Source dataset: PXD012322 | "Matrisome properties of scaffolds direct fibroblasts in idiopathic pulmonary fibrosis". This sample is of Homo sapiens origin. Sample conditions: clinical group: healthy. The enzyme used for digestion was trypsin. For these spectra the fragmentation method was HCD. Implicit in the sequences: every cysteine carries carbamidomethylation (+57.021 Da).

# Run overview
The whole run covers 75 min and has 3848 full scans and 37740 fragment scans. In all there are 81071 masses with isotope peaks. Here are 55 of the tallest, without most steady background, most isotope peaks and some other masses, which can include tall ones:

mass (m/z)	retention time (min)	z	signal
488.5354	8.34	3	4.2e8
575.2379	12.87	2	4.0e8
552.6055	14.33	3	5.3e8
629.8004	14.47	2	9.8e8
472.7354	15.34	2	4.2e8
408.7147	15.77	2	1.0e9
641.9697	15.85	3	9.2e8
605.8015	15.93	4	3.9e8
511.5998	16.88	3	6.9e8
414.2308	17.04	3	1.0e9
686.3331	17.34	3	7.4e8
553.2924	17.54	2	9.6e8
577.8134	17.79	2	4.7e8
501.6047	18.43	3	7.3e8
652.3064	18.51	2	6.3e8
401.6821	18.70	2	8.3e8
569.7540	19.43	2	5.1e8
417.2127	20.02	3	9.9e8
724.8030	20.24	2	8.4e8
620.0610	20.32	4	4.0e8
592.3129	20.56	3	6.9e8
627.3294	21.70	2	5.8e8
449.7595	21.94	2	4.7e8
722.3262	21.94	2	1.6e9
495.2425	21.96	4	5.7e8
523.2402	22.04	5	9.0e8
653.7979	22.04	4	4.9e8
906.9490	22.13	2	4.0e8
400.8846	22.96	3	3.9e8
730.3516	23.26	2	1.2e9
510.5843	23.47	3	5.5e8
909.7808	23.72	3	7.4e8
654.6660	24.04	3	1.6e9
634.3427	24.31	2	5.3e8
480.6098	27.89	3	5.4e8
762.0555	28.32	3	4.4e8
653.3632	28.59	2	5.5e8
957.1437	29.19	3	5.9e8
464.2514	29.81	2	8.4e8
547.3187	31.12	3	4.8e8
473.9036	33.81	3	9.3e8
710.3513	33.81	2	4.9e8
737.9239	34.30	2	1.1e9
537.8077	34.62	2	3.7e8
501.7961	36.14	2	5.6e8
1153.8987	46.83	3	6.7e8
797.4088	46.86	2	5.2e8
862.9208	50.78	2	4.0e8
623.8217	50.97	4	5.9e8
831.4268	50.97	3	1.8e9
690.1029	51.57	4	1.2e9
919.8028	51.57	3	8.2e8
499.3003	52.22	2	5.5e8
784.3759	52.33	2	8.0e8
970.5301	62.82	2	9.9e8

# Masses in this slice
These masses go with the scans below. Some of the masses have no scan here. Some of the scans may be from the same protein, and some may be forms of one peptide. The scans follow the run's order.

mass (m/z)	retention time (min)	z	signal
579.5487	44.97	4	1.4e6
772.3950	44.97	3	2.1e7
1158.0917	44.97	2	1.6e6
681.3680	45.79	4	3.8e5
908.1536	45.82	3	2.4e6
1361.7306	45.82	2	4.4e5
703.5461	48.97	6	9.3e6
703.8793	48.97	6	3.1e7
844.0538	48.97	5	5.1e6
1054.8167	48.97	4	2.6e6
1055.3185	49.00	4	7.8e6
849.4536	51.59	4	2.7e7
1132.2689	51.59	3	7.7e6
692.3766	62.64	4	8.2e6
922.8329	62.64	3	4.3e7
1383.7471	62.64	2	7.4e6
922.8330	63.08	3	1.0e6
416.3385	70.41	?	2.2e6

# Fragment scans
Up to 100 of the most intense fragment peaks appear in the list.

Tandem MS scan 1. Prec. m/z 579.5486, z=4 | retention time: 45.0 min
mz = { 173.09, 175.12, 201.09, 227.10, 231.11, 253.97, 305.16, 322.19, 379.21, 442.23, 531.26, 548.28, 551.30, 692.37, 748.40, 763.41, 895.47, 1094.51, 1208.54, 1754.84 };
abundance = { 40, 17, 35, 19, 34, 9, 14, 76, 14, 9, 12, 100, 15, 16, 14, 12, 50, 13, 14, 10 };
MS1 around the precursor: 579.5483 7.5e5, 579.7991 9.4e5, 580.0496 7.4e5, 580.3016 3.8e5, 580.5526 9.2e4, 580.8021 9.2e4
Possible peptides:
- AELQHIATDDNLVFTVPEFR - 99%
Annotated peaks: [(173.09, "a2"), (175.12, "y1"), (201.09, "b2"), (227.10, "internal-PE"), (305.16, "y2-17"), (322.19, "y2"), (379.21, "internal-LQH"), (442.23, "b4"), (531.26, "y4-17"), (548.28, "y4"), (692.37, "b6"), (748.40, "y6"), (763.41, "b7"), (895.47, "y7"), (1094.51, "b10"), (1208.54, "b11")]

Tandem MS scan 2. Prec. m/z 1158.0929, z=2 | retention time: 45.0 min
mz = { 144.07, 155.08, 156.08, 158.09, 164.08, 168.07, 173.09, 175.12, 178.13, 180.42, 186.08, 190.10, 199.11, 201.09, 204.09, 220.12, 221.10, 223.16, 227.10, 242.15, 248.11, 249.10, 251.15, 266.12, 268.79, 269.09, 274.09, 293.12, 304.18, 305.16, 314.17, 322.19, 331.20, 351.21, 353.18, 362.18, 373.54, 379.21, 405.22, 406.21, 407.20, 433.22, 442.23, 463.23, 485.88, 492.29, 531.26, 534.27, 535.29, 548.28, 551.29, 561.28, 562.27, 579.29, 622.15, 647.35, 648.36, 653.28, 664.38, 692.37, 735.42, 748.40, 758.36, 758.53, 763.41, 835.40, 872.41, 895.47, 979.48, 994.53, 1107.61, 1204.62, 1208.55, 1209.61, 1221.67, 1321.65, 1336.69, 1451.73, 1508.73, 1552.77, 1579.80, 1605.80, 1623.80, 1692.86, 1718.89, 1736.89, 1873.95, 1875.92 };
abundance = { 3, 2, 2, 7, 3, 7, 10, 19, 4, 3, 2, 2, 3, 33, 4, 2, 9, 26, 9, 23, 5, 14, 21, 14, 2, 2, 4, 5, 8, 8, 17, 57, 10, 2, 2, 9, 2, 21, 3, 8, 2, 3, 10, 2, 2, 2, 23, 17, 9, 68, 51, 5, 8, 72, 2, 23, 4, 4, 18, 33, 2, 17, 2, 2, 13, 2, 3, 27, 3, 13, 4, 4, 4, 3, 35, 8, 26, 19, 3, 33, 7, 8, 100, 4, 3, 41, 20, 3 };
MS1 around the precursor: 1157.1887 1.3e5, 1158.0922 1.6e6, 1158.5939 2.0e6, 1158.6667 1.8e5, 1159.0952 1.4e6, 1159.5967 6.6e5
The same neutral mass as scan 1, at another charge and at about the same time. The peaks in common include that scan's b6, b7, b11, y1, y2, y4, y6 and y7.
Possible peptides:
- AELQHIATDDNLVFTVPEFR - 99%
Annotated peaks: [(158.09, "y1-17"), (173.09, "a2"), (175.12, "y1"), (199.11, "internal-PE-28"), (201.09, "b2"), (223.16, "internal-HI-28"), (227.10, "internal-PE"), (242.15, "internal-LQ"), (251.15, "internal-HI"), (266.12, "internal-QH"), (304.18, "y2-18"), (305.16, "y2-17"), (314.17, "b3"), (322.19, "y2"), (379.21, "internal-LQH"), (433.22, "y3-18"), (442.23, "b4"), (492.29, "internal-LQHI"), (531.26, "y4-17"), (548.28, "y4"), (551.29, "a5"), (561.28, "b5-18"), (562.27, "b5-17"), (579.29, "b5"), (647.35, "y5"), (664.38, "a6"), (692.37, "b6"), (735.42, "a7"), (748.40, "y6"), (763.41, "b7"), (895.47, "y7"), (979.48, "b9"), (994.53, "y8"), (1107.61, "y9"), (1204.62, "y10-17"), (1208.55, "b11"), (1221.67, "y10"), (1321.65, "b12"), (1336.69, "y11"), (1451.73, "y12"), (1552.77, "y13"), (1605.80, "y14-18"), (1623.80, "y14"), (1718.89, "y15-18"), (1736.89, "y15"), (1873.95, "y16")]

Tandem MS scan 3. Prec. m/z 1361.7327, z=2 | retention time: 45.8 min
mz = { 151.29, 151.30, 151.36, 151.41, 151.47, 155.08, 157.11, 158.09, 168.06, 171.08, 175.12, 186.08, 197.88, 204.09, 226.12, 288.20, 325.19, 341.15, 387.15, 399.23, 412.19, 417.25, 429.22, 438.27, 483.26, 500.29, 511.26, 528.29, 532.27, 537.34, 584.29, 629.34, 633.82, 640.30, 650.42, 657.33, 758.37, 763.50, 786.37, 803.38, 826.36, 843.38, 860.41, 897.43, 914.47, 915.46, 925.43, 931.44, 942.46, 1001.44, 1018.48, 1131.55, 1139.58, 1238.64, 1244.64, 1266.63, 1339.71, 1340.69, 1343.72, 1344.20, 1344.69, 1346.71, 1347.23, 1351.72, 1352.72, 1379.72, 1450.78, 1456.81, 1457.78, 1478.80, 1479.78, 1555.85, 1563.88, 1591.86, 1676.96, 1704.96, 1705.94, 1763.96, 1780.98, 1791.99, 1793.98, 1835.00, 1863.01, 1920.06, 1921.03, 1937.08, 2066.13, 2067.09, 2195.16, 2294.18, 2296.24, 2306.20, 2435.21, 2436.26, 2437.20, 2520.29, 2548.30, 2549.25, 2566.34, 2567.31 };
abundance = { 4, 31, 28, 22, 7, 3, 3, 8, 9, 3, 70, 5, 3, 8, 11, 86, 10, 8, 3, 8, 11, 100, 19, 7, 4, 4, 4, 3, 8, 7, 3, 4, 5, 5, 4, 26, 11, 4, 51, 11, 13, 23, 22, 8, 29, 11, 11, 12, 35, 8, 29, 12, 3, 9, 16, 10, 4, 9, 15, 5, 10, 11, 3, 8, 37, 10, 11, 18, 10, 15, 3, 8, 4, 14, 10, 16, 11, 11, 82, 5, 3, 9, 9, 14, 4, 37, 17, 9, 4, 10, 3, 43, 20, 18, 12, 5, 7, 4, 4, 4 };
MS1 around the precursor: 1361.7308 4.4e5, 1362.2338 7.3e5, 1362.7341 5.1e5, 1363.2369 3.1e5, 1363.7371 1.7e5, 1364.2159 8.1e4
Possible peptides:
- AGGSRVEEGVPQVLVLISAGPSSDEIR - 90%
Annotated peaks: [(155.08, "internal-GP"), (157.11, "y1-18"), (158.09, "a3"), (175.12, "y1"), (226.12, "internal-PQ"), (288.20, "y2"), (325.19, "internal-VPQ"), (387.15, "internal-PSSD"), (399.23, "y3-18"), (412.19, "b5-17"), (417.25, "y3"), (429.22, "b5"), (438.27, "internal-PQVL"), (500.29, "a6"), (511.26, "b6-17"), (528.29, "b6"), (532.27, "y4"), (537.34, "internal-PQVLV"), (629.34, "a7"), (633.82, "b13^2"), (640.30, "b7-17"), (650.42, "internal-PQVLVL"), (657.33, "b7"), (786.37, "b8"), (803.38, "y7"), (826.36, "b9-17"), (843.38, "b9"), (860.41, "y8"), (914.47, "a10"), (925.43, "b10-17"), (931.44, "y9"), (942.46, "b10"), (1001.44, "y10-17"), (1018.48, "y10"), (1131.55, "y11"), (1238.64, "a13"), (1244.64, "y12"), (1266.63, "b13"), (1343.72, "y13"), (1352.72, "precursor-18^2"), (1379.72, "b14"), (1456.81, "y14"), (1478.80, "b15"), (1555.85, "y15"), (1563.88, "a16"), (1591.86, "b16"), (1676.96, "a17"), (1704.96, "b17"), (1763.96, "y17-17"), (1780.98, "y17"), (1791.99, "b18"), (1863.01, "b19"), (1920.06, "b20"), (1937.08, "y19"), (2066.13, "y20"), (2195.16, "y21"), (2306.20, "b24"), (2435.21, "b25"), (2520.29, "y24-17"), (2548.30, "b26")]

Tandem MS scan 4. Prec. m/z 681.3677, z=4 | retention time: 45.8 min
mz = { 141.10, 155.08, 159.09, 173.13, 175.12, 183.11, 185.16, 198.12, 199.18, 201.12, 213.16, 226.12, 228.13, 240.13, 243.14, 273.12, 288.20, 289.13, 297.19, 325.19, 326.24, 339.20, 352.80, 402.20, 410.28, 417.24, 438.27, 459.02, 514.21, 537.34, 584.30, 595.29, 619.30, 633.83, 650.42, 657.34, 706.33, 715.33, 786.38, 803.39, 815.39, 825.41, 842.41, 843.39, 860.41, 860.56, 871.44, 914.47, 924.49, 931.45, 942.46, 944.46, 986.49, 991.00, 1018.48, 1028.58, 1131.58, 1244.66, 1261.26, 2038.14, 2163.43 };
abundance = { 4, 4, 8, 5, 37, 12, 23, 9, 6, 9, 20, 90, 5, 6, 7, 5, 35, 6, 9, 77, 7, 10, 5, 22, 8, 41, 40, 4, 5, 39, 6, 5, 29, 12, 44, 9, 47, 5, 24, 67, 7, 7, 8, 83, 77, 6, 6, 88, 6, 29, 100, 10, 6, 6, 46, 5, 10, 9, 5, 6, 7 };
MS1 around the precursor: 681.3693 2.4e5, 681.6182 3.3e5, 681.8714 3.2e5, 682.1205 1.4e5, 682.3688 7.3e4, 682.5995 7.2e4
Same neutral mass as scan 3, in a different charge state and at about the same time. Recurring here: scan 3's y2, y3, y7, y8, y9, y10, y11 and y12.
Possible peptides:
- AGGSRVEEGVPQVLVLISAGPSSDEIR - 99%
Annotated peaks: [(155.08, "internal-GP"), (173.13, "internal-IS-28"), (175.12, "y1"), (183.11, "internal-IS-18"), (185.16, "internal-VL-28"), (198.12, "internal-PQ-28"), (201.12, "internal-IS"), (213.16, "internal-VL"), (226.12, "internal-PQ"), (228.13, "internal-QV"), (273.12, "b4"), (288.20, "y2"), (325.19, "internal-VPQ"), (326.24, "internal-LVL"), (402.20, "y7^2"), (417.24, "y3"), (438.27, "internal-PQVL"), (537.34, "internal-PQVLV"), (584.30, "b12^2"), (619.30, "y5"), (633.83, "b13^2"), (650.42, "internal-PQVLVL"), (657.34, "b7"), (706.33, "y6"), (786.38, "b8"), (803.39, "y7"), (842.41, "y8-18"), (843.39, "b9"), (860.41, "y8"), (914.47, "a10"), (931.45, "y9"), (942.46, "b10"), (1018.48, "y10"), (1131.58, "y11"), (1244.66, "y12")]

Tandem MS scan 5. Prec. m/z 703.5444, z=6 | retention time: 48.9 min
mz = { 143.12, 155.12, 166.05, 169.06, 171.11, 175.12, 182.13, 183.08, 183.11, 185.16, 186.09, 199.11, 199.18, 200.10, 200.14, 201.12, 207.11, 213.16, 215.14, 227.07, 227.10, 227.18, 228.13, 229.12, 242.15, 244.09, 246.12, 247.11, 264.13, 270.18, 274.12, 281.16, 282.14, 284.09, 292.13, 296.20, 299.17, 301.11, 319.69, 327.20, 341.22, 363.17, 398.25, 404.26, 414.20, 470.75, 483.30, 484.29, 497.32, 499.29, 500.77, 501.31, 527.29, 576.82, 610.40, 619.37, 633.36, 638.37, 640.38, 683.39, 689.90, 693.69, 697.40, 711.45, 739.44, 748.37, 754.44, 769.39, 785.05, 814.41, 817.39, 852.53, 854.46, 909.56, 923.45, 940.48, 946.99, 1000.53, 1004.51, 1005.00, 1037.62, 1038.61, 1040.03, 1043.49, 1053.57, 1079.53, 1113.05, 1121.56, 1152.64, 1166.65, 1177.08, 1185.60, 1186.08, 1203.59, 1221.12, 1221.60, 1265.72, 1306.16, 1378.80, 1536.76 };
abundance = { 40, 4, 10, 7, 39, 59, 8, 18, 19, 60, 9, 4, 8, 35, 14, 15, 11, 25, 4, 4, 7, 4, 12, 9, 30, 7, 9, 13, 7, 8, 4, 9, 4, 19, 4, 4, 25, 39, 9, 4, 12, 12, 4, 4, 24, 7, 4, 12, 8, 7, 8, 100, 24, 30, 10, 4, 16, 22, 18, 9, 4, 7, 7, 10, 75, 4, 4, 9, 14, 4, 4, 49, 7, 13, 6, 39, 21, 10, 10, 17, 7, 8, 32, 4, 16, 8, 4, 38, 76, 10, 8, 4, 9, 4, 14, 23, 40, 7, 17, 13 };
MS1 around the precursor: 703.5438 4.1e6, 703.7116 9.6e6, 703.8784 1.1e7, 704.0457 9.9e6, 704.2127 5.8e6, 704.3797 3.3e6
Possible peptides:
- VIQRLEIGQDLIQVAVAQYADTVRPEFYFNTHPTKR - 99%
Annotated peaks: [(143.12, "internal-IG-28"), (171.11, "internal-IG"), (175.12, "y1"), (183.11, "internal-TV-18"), (185.16, "a2"), (186.09, "internal-GQ"), (199.11, "internal-PT"), (199.18, "internal-LI-28"), (200.10, "internal-AQ"), (200.14, "internal-QV-28"), (201.12, "internal-TV"), (213.16, "b2"), (227.10, "internal-PE"), (227.18, "internal-LI"), (228.13, "internal-QV"), (229.12, "internal-DL"), (242.15, "internal-IQ"), (244.09, "internal-QD"), (264.13, "internal-QY-28"), (270.18, "internal-VAV"), (292.13, "internal-QY"), (299.17, "internal-IGQ"), (301.11, "internal-GQD"), (319.69, "y5^2"), (327.20, "internal-PTK"), (341.22, "b3"), (363.17, "internal-AQY"), (398.25, "internal-IQR"), (404.26, "y3"), (414.20, "internal-IGQD"), (483.30, "y4-18"), (484.29, "y4-17"), (497.32, "b4"), (500.77, "y8^2"), (501.31, "y4"), (576.82, "b10^2"), (610.40, "b5"), (633.36, "b11^2"), (638.37, "y5"), (689.90, "b12^2"), (693.69, "y17^3"), (711.45, "a6"), (739.44, "b6"), (814.41, "y20^3"), (852.53, "b7"), (909.56, "b8"), (946.99, "y15^2"), (1000.53, "y8"), (1004.51, "y16^2"), (1037.62, "b9"), (1040.03, "y17^2"), (1113.05, "y18-17^2"), (1121.56, "y18^2"), (1152.64, "b10"), (1177.08, "y19-17^2"), (1221.12, "y20^2"), (1265.72, "b11"), (1306.16, "y22^2"), (1378.80, "b12"), (1536.76, "y12")]

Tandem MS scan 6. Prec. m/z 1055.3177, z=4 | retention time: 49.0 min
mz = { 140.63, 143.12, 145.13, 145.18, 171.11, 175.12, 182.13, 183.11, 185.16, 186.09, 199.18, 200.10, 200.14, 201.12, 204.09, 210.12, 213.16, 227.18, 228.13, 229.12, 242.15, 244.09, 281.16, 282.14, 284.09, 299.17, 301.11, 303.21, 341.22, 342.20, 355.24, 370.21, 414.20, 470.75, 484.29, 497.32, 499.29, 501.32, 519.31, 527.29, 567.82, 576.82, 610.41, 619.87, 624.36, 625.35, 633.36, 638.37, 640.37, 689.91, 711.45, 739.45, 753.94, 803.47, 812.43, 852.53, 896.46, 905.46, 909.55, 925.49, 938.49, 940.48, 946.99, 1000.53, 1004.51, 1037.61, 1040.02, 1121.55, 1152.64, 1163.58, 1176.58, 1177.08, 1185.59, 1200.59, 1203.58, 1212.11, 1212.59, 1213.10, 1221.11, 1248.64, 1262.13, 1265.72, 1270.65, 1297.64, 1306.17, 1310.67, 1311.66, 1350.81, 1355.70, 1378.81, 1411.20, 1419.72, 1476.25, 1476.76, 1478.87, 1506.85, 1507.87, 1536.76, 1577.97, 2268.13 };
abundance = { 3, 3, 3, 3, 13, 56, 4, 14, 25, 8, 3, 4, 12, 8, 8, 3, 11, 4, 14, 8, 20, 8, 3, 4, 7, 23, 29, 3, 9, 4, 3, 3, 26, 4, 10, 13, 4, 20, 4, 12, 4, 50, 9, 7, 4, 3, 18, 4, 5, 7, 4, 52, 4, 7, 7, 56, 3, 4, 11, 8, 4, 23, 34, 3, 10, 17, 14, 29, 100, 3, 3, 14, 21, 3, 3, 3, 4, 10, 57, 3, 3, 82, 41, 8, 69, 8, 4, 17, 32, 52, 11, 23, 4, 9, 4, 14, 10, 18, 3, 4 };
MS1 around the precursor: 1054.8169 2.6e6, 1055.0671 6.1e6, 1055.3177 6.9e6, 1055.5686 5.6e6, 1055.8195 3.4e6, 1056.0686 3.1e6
Possible peptides:
- VIQRLEIGQDLIQVAVAQYADTVRPEFYFNTHPTKR picked at isotope +2 - 99%
Annotated peaks: [(143.12, "internal-IG-28"), (171.11, "internal-IG"), (175.12, "y1"), (183.11, "internal-TV-18"), (185.16, "a2"), (186.09, "internal-GQ"), (199.18, "internal-LI-28"), (200.10, "internal-AQ"), (200.14, "internal-QV-28"), (201.12, "internal-TV"), (213.16, "b2"), (227.18, "internal-LI"), (228.13, "internal-QV"), (229.12, "internal-DL"), (242.15, "internal-IQ"), (244.09, "internal-QD"), (299.17, "internal-IGQ"), (301.11, "internal-GQD"), (303.21, "y2"), (341.22, "b3"), (342.20, "internal-DLI"), (355.24, "internal-LIQ"), (370.21, "y6^2"), (414.20, "internal-IGQD"), (484.29, "y4-17"), (497.32, "b4"), (501.32, "y4"), (519.31, "b9^2"), (567.82, "b10-18^2"), (576.82, "b10^2"), (610.41, "b5"), (624.36, "b11-18^2"), (633.36, "b11^2"), (638.37, "y5"), (689.91, "b12^2"), (711.45, "a6"), (739.45, "b6"), (753.94, "b13^2"), (803.47, "b14^2"), (852.53, "b7"), (896.46, "y14^2"), (909.55, "b8"), (938.49, "y15-17^2"), (946.99, "y15^2"), (1000.53, "y8"), (1004.51, "y16^2"), (1037.61, "b9"), (1040.02, "y17^2"), (1121.55, "y18^2"), (1152.64, "b10"), (1163.58, "y9"), (1176.58, "y19-18^2"), (1177.08, "y19-17^2"), (1185.59, "y19^2"), (1212.11, "y20-18^2"), (1212.59, "y20-17^2"), (1213.10, "y20-17^2 isotope"), (1221.11, "y20^2"), (1262.13, "y21-17^2"), (1265.72, "b11"), (1270.65, "y21^2"), (1297.64, "y22-17^2"), (1306.17, "y22^2"), (1310.67, "y10"), (1350.81, "a12"), (1355.70, "y23^2"), (1378.81, "b12"), (1411.20, "y24-17^2"), (1419.72, "y24^2"), (1476.25, "y25^2"), (1476.76, "y25^2 isotope"), (1478.87, "a13"), (1506.85, "b13"), (1536.76, "y12")]

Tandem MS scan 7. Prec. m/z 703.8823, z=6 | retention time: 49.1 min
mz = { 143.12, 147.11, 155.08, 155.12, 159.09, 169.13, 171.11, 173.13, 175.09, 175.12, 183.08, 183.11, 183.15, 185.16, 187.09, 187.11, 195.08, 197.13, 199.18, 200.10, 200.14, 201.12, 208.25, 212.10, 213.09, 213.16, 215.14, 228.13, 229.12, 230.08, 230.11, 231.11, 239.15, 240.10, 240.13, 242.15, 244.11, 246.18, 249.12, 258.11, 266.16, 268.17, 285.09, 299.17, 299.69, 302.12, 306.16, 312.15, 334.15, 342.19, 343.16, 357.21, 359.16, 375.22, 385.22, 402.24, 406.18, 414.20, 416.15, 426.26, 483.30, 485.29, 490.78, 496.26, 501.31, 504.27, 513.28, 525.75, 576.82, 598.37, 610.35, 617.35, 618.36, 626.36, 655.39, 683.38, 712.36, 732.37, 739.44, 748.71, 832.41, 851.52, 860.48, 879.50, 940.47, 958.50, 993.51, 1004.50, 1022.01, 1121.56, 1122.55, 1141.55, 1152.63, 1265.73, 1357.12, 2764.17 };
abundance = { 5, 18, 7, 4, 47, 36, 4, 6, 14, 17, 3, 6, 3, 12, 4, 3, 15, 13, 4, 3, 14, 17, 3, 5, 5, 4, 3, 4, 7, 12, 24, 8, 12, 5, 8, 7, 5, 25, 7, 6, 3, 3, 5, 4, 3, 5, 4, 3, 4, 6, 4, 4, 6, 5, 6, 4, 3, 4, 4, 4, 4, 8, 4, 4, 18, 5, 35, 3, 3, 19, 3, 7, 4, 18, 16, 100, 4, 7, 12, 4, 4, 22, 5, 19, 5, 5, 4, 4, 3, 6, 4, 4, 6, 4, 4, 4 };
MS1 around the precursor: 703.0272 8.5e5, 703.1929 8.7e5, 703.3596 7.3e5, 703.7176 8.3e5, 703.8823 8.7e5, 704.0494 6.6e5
Possible peptides:
- VIQRLEIGQDLIQVAVAQYADTVRPEFYFNTHPTKR picked at isotope +2 - 60%
Annotated peaks: [(175.12, "y1"), (185.16, "a2"), (213.16, "b2"), (483.30, "y4-18"), (501.31, "y4"), (576.82, "b10^2"), (739.44, "b6"), (879.50, "b16-18^2"), (1004.50, "y16^2"), (1121.56, "y18^2"), (1152.63, "b10"), (1265.73, "b11")]

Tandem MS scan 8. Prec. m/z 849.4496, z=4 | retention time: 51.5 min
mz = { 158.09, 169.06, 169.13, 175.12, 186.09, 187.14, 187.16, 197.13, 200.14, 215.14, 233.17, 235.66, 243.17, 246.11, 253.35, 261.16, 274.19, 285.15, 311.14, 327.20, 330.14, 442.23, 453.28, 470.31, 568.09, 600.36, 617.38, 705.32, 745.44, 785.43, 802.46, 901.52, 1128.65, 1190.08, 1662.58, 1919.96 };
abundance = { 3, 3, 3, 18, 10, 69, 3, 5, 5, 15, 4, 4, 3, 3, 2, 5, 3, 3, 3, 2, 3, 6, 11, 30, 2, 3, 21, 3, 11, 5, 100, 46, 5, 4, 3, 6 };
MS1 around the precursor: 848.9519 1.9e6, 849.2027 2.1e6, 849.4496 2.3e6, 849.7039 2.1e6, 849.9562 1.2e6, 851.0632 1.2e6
Possible peptides:
- TLSGTPEESKRDILFLFDGSANLVGQFPVVR picked at isotope +2 - 75%
- TLSGTPEESKRDILFLFDGSAN(deam)LVGQFPVVR picked at isotope +1 - 15%
Annotated peaks for the first candidate: [(158.09, "y1-17"), (175.12, "y1"), (186.09, "internal-AN"), (187.14, "a2"), (197.13, "b2-18"), (215.14, "b2"), (233.17, "internal-LF-28"), (235.66, "y4^2"), (246.11, "internal-SGT"), (261.16, "internal-LF"), (274.19, "y2"), (327.20, "internal-NLV"), (330.14, "internal-GSAN"), (442.23, "b5-18"), (453.28, "y4-17"), (470.31, "y4"), (617.38, "y5"), (745.44, "y6"), (785.43, "y7-17"), (802.46, "y7"), (901.52, "y8"), (1128.65, "y10")]

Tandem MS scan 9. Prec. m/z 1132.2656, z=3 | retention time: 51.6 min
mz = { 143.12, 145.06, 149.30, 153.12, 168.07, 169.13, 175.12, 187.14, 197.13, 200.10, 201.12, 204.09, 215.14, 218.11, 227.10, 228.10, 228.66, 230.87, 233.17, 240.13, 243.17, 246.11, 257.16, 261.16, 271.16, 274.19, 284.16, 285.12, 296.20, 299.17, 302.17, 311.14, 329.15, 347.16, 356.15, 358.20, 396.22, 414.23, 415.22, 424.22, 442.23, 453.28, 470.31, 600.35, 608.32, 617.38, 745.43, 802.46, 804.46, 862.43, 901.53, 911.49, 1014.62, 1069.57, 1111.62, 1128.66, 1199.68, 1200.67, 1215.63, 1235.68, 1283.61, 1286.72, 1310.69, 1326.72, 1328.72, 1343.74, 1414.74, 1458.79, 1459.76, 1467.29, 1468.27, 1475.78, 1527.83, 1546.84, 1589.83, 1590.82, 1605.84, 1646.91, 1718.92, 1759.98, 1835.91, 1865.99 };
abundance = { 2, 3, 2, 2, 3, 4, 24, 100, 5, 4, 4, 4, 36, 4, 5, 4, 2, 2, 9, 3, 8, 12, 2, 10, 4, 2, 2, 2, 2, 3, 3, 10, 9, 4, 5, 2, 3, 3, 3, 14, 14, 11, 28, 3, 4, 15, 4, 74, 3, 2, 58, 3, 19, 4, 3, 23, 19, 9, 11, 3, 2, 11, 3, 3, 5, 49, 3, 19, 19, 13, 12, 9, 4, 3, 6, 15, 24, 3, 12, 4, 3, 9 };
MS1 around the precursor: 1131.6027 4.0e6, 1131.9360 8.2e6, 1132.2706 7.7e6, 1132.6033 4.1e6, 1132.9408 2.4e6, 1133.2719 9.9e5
Possible peptides:
- TLSGTPEESKRDILFLFDGSANLVGQFPVVR picked at isotope +2 - 99%
Annotated peaks: [(145.06, "internal-SG"), (175.12, "y1"), (187.14, "a2"), (197.13, "b2-18"), (201.12, "internal-LS"), (215.14, "b2"), (227.10, "internal-PE"), (228.10, "internal-SGT-18"), (233.17, "internal-LF-28"), (246.11, "internal-SGT"), (257.16, "y2-17"), (261.16, "internal-LF"), (274.19, "y2"), (284.16, "b3-18"), (296.20, "internal-PVV"), (302.17, "b3"), (356.15, "internal-PEE"), (442.23, "b5-18"), (453.28, "y4-17"), (470.31, "y4"), (600.35, "y11^2"), (617.38, "y5"), (745.43, "y6"), (802.46, "y7"), (901.53, "y8"), (1014.62, "y9"), (1111.62, "y10-17"), (1128.66, "y10"), (1199.68, "y11"), (1283.61, "b12-18"), (1286.72, "y12"), (1326.72, "y13-17"), (1343.74, "y13"), (1414.74, "b13"), (1458.79, "y14"), (1467.29, "y26^2"), (1527.83, "b14"), (1589.83, "y29^2"), (1605.84, "y15"), (1718.92, "y16"), (1865.99, "y17")]

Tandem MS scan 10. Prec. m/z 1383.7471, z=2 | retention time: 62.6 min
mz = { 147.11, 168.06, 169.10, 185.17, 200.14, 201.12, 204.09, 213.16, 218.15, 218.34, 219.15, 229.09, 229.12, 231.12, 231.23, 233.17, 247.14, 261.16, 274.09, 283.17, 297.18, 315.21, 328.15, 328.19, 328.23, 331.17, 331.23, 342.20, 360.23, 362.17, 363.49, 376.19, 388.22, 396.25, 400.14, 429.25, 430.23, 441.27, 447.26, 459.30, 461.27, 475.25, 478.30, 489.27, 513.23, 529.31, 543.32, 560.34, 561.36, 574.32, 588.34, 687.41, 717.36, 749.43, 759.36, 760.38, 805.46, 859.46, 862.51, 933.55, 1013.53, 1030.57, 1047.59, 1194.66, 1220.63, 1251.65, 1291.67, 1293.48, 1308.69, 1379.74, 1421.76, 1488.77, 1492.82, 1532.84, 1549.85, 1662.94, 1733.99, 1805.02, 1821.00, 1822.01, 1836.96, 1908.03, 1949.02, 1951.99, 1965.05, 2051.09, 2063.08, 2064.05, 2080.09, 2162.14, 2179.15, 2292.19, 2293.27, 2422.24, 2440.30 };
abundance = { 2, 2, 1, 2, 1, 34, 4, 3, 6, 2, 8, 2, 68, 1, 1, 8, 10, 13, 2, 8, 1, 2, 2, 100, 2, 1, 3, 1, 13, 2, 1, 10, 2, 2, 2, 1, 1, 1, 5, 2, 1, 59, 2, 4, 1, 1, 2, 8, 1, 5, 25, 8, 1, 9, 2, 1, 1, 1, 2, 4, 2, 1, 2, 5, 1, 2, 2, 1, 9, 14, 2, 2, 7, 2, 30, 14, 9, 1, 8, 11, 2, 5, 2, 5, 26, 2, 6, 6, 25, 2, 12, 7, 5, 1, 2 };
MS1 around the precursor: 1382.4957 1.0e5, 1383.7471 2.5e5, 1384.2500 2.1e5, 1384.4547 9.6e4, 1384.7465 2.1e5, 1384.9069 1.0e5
Possible peptides:
- DIVFLVDGSSALGLANFNAIRDFIAK - 99%
Annotated peaks: [(147.11, "y1"), (185.17, "internal-IV-28"), (200.14, "y2-18"), (201.12, "a2"), (213.16, "internal-IV"), (218.15, "y2"), (219.15, "internal-VF-28"), (229.12, "b2"), (233.17, "internal-FL-28"), (247.14, "internal-VF"), (261.16, "internal-FL"), (328.19, "b3"), (331.23, "y3"), (360.23, "internal-IVF"), (376.19, "internal-DFI"), (447.26, "a4"), (461.27, "y4-17"), (475.25, "b4"), (478.30, "y4"), (560.34, "a5"), (588.34, "b5"), (687.41, "b6"), (749.43, "y6"), (859.46, "b8"), (862.51, "y7"), (933.55, "y8"), (1030.57, "y9-17"), (1047.59, "y9"), (1194.66, "y10"), (1291.67, "y11-17"), (1308.69, "y11"), (1379.74, "y12"), (1492.82, "y13"), (1532.84, "y14-17"), (1549.85, "y14"), (1662.94, "y15"), (1733.99, "y16"), (1821.00, "y17"), (1822.01, "y17 isotope"), (1908.03, "y18"), (1965.05, "y19"), (2063.08, "y20-17"), (2080.09, "y20"), (2162.14, "y21-17"), (2179.15, "y21"), (2422.24, "y23-17")]

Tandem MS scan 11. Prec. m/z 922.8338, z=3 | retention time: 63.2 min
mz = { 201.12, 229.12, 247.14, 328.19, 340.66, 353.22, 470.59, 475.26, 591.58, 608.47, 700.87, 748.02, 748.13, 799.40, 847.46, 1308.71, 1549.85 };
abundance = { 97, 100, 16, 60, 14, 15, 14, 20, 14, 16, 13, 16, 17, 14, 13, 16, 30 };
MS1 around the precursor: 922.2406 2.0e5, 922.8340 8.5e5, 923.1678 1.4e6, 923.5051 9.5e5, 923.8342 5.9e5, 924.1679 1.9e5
Same neutral mass as scan 10, in a different charge state. The peaks in common include that scan's b2, b3, b4, y11 and y14.
Possible peptides:
- DIVFLVDGSSALGLANFNAIRDFIAK - 60%
Annotated peaks: [(201.12, "a2"), (229.12, "b2"), (247.14, "internal-VF"), (328.19, "b3"), (475.26, "b4"), (1308.71, "y11"), (1549.85, "y14")]

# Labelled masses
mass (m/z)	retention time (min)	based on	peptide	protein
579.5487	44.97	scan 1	AELQHIATDDNLVFTVPEFR	COL6A3
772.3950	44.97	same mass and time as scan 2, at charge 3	AELQHIATDDNLVFTVPEFR	COL6A3
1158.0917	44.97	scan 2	AELQHIATDDNLVFTVPEFR	COL6A3
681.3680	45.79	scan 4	AGGSRVEEGVPQVLVLISAGPSSDEIR	COL6A3
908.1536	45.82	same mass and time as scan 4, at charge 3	AGGSRVEEGVPQVLVLISAGPSSDEIR	COL6A3
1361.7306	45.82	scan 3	AGGSRVEEGVPQVLVLISAGPSSDEIR	COL6A3
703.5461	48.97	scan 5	VIQRLEIGQDLIQVAVAQYADTVRPEFYFNTHPTKR	COL6A3
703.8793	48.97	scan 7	VIQRLEIGQDLIQVAVAQYADTVRPEFYFNTHPTKR picked at isotope +2 (uncertain)	COL6A3, if the peptide is right
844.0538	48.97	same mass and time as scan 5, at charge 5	VIQRLEIGQDLIQVAVAQYADTVRPEFYFNTHPTKR	COL6A3
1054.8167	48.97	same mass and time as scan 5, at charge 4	VIQRLEIGQDLIQVAVAQYADTVRPEFYFNTHPTKR	COL6A3
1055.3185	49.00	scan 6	VIQRLEIGQDLIQVAVAQYADTVRPEFYFNTHPTKR picked at isotope +2	COL6A3
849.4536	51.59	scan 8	TLSGTPEESKRDILFLFDGSANLVGQFPVVR picked at isotope +2 (uncertain)	a variant or close relative of COL6A3
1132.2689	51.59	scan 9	TLSGTPEESKRDILFLFDGSANLVGQFPVVR picked at isotope +2	a variant or close relative of COL6A3
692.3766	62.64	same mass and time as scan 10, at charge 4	DIVFLVDGSSALGLANFNAIRDFIAK	COL6A3
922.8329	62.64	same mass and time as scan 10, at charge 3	DIVFLVDGSSALGLANFNAIRDFIAK	COL6A3
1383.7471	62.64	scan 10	DIVFLVDGSSALGLANFNAIRDFIAK	COL6A3
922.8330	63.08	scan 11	DIVFLVDGSSALGLANFNAIRDFIAK (uncertain)	COL6A3, if the peptide is right
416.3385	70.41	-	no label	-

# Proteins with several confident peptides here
- Scans 1, 2, 3, 4, 5, 6, 8, 9 and 10: 5 peptides of Collagen alpha-3(VI) chain (COL6A3, P12111) or of its close relatives. Scans 7 and 11 may belong here too.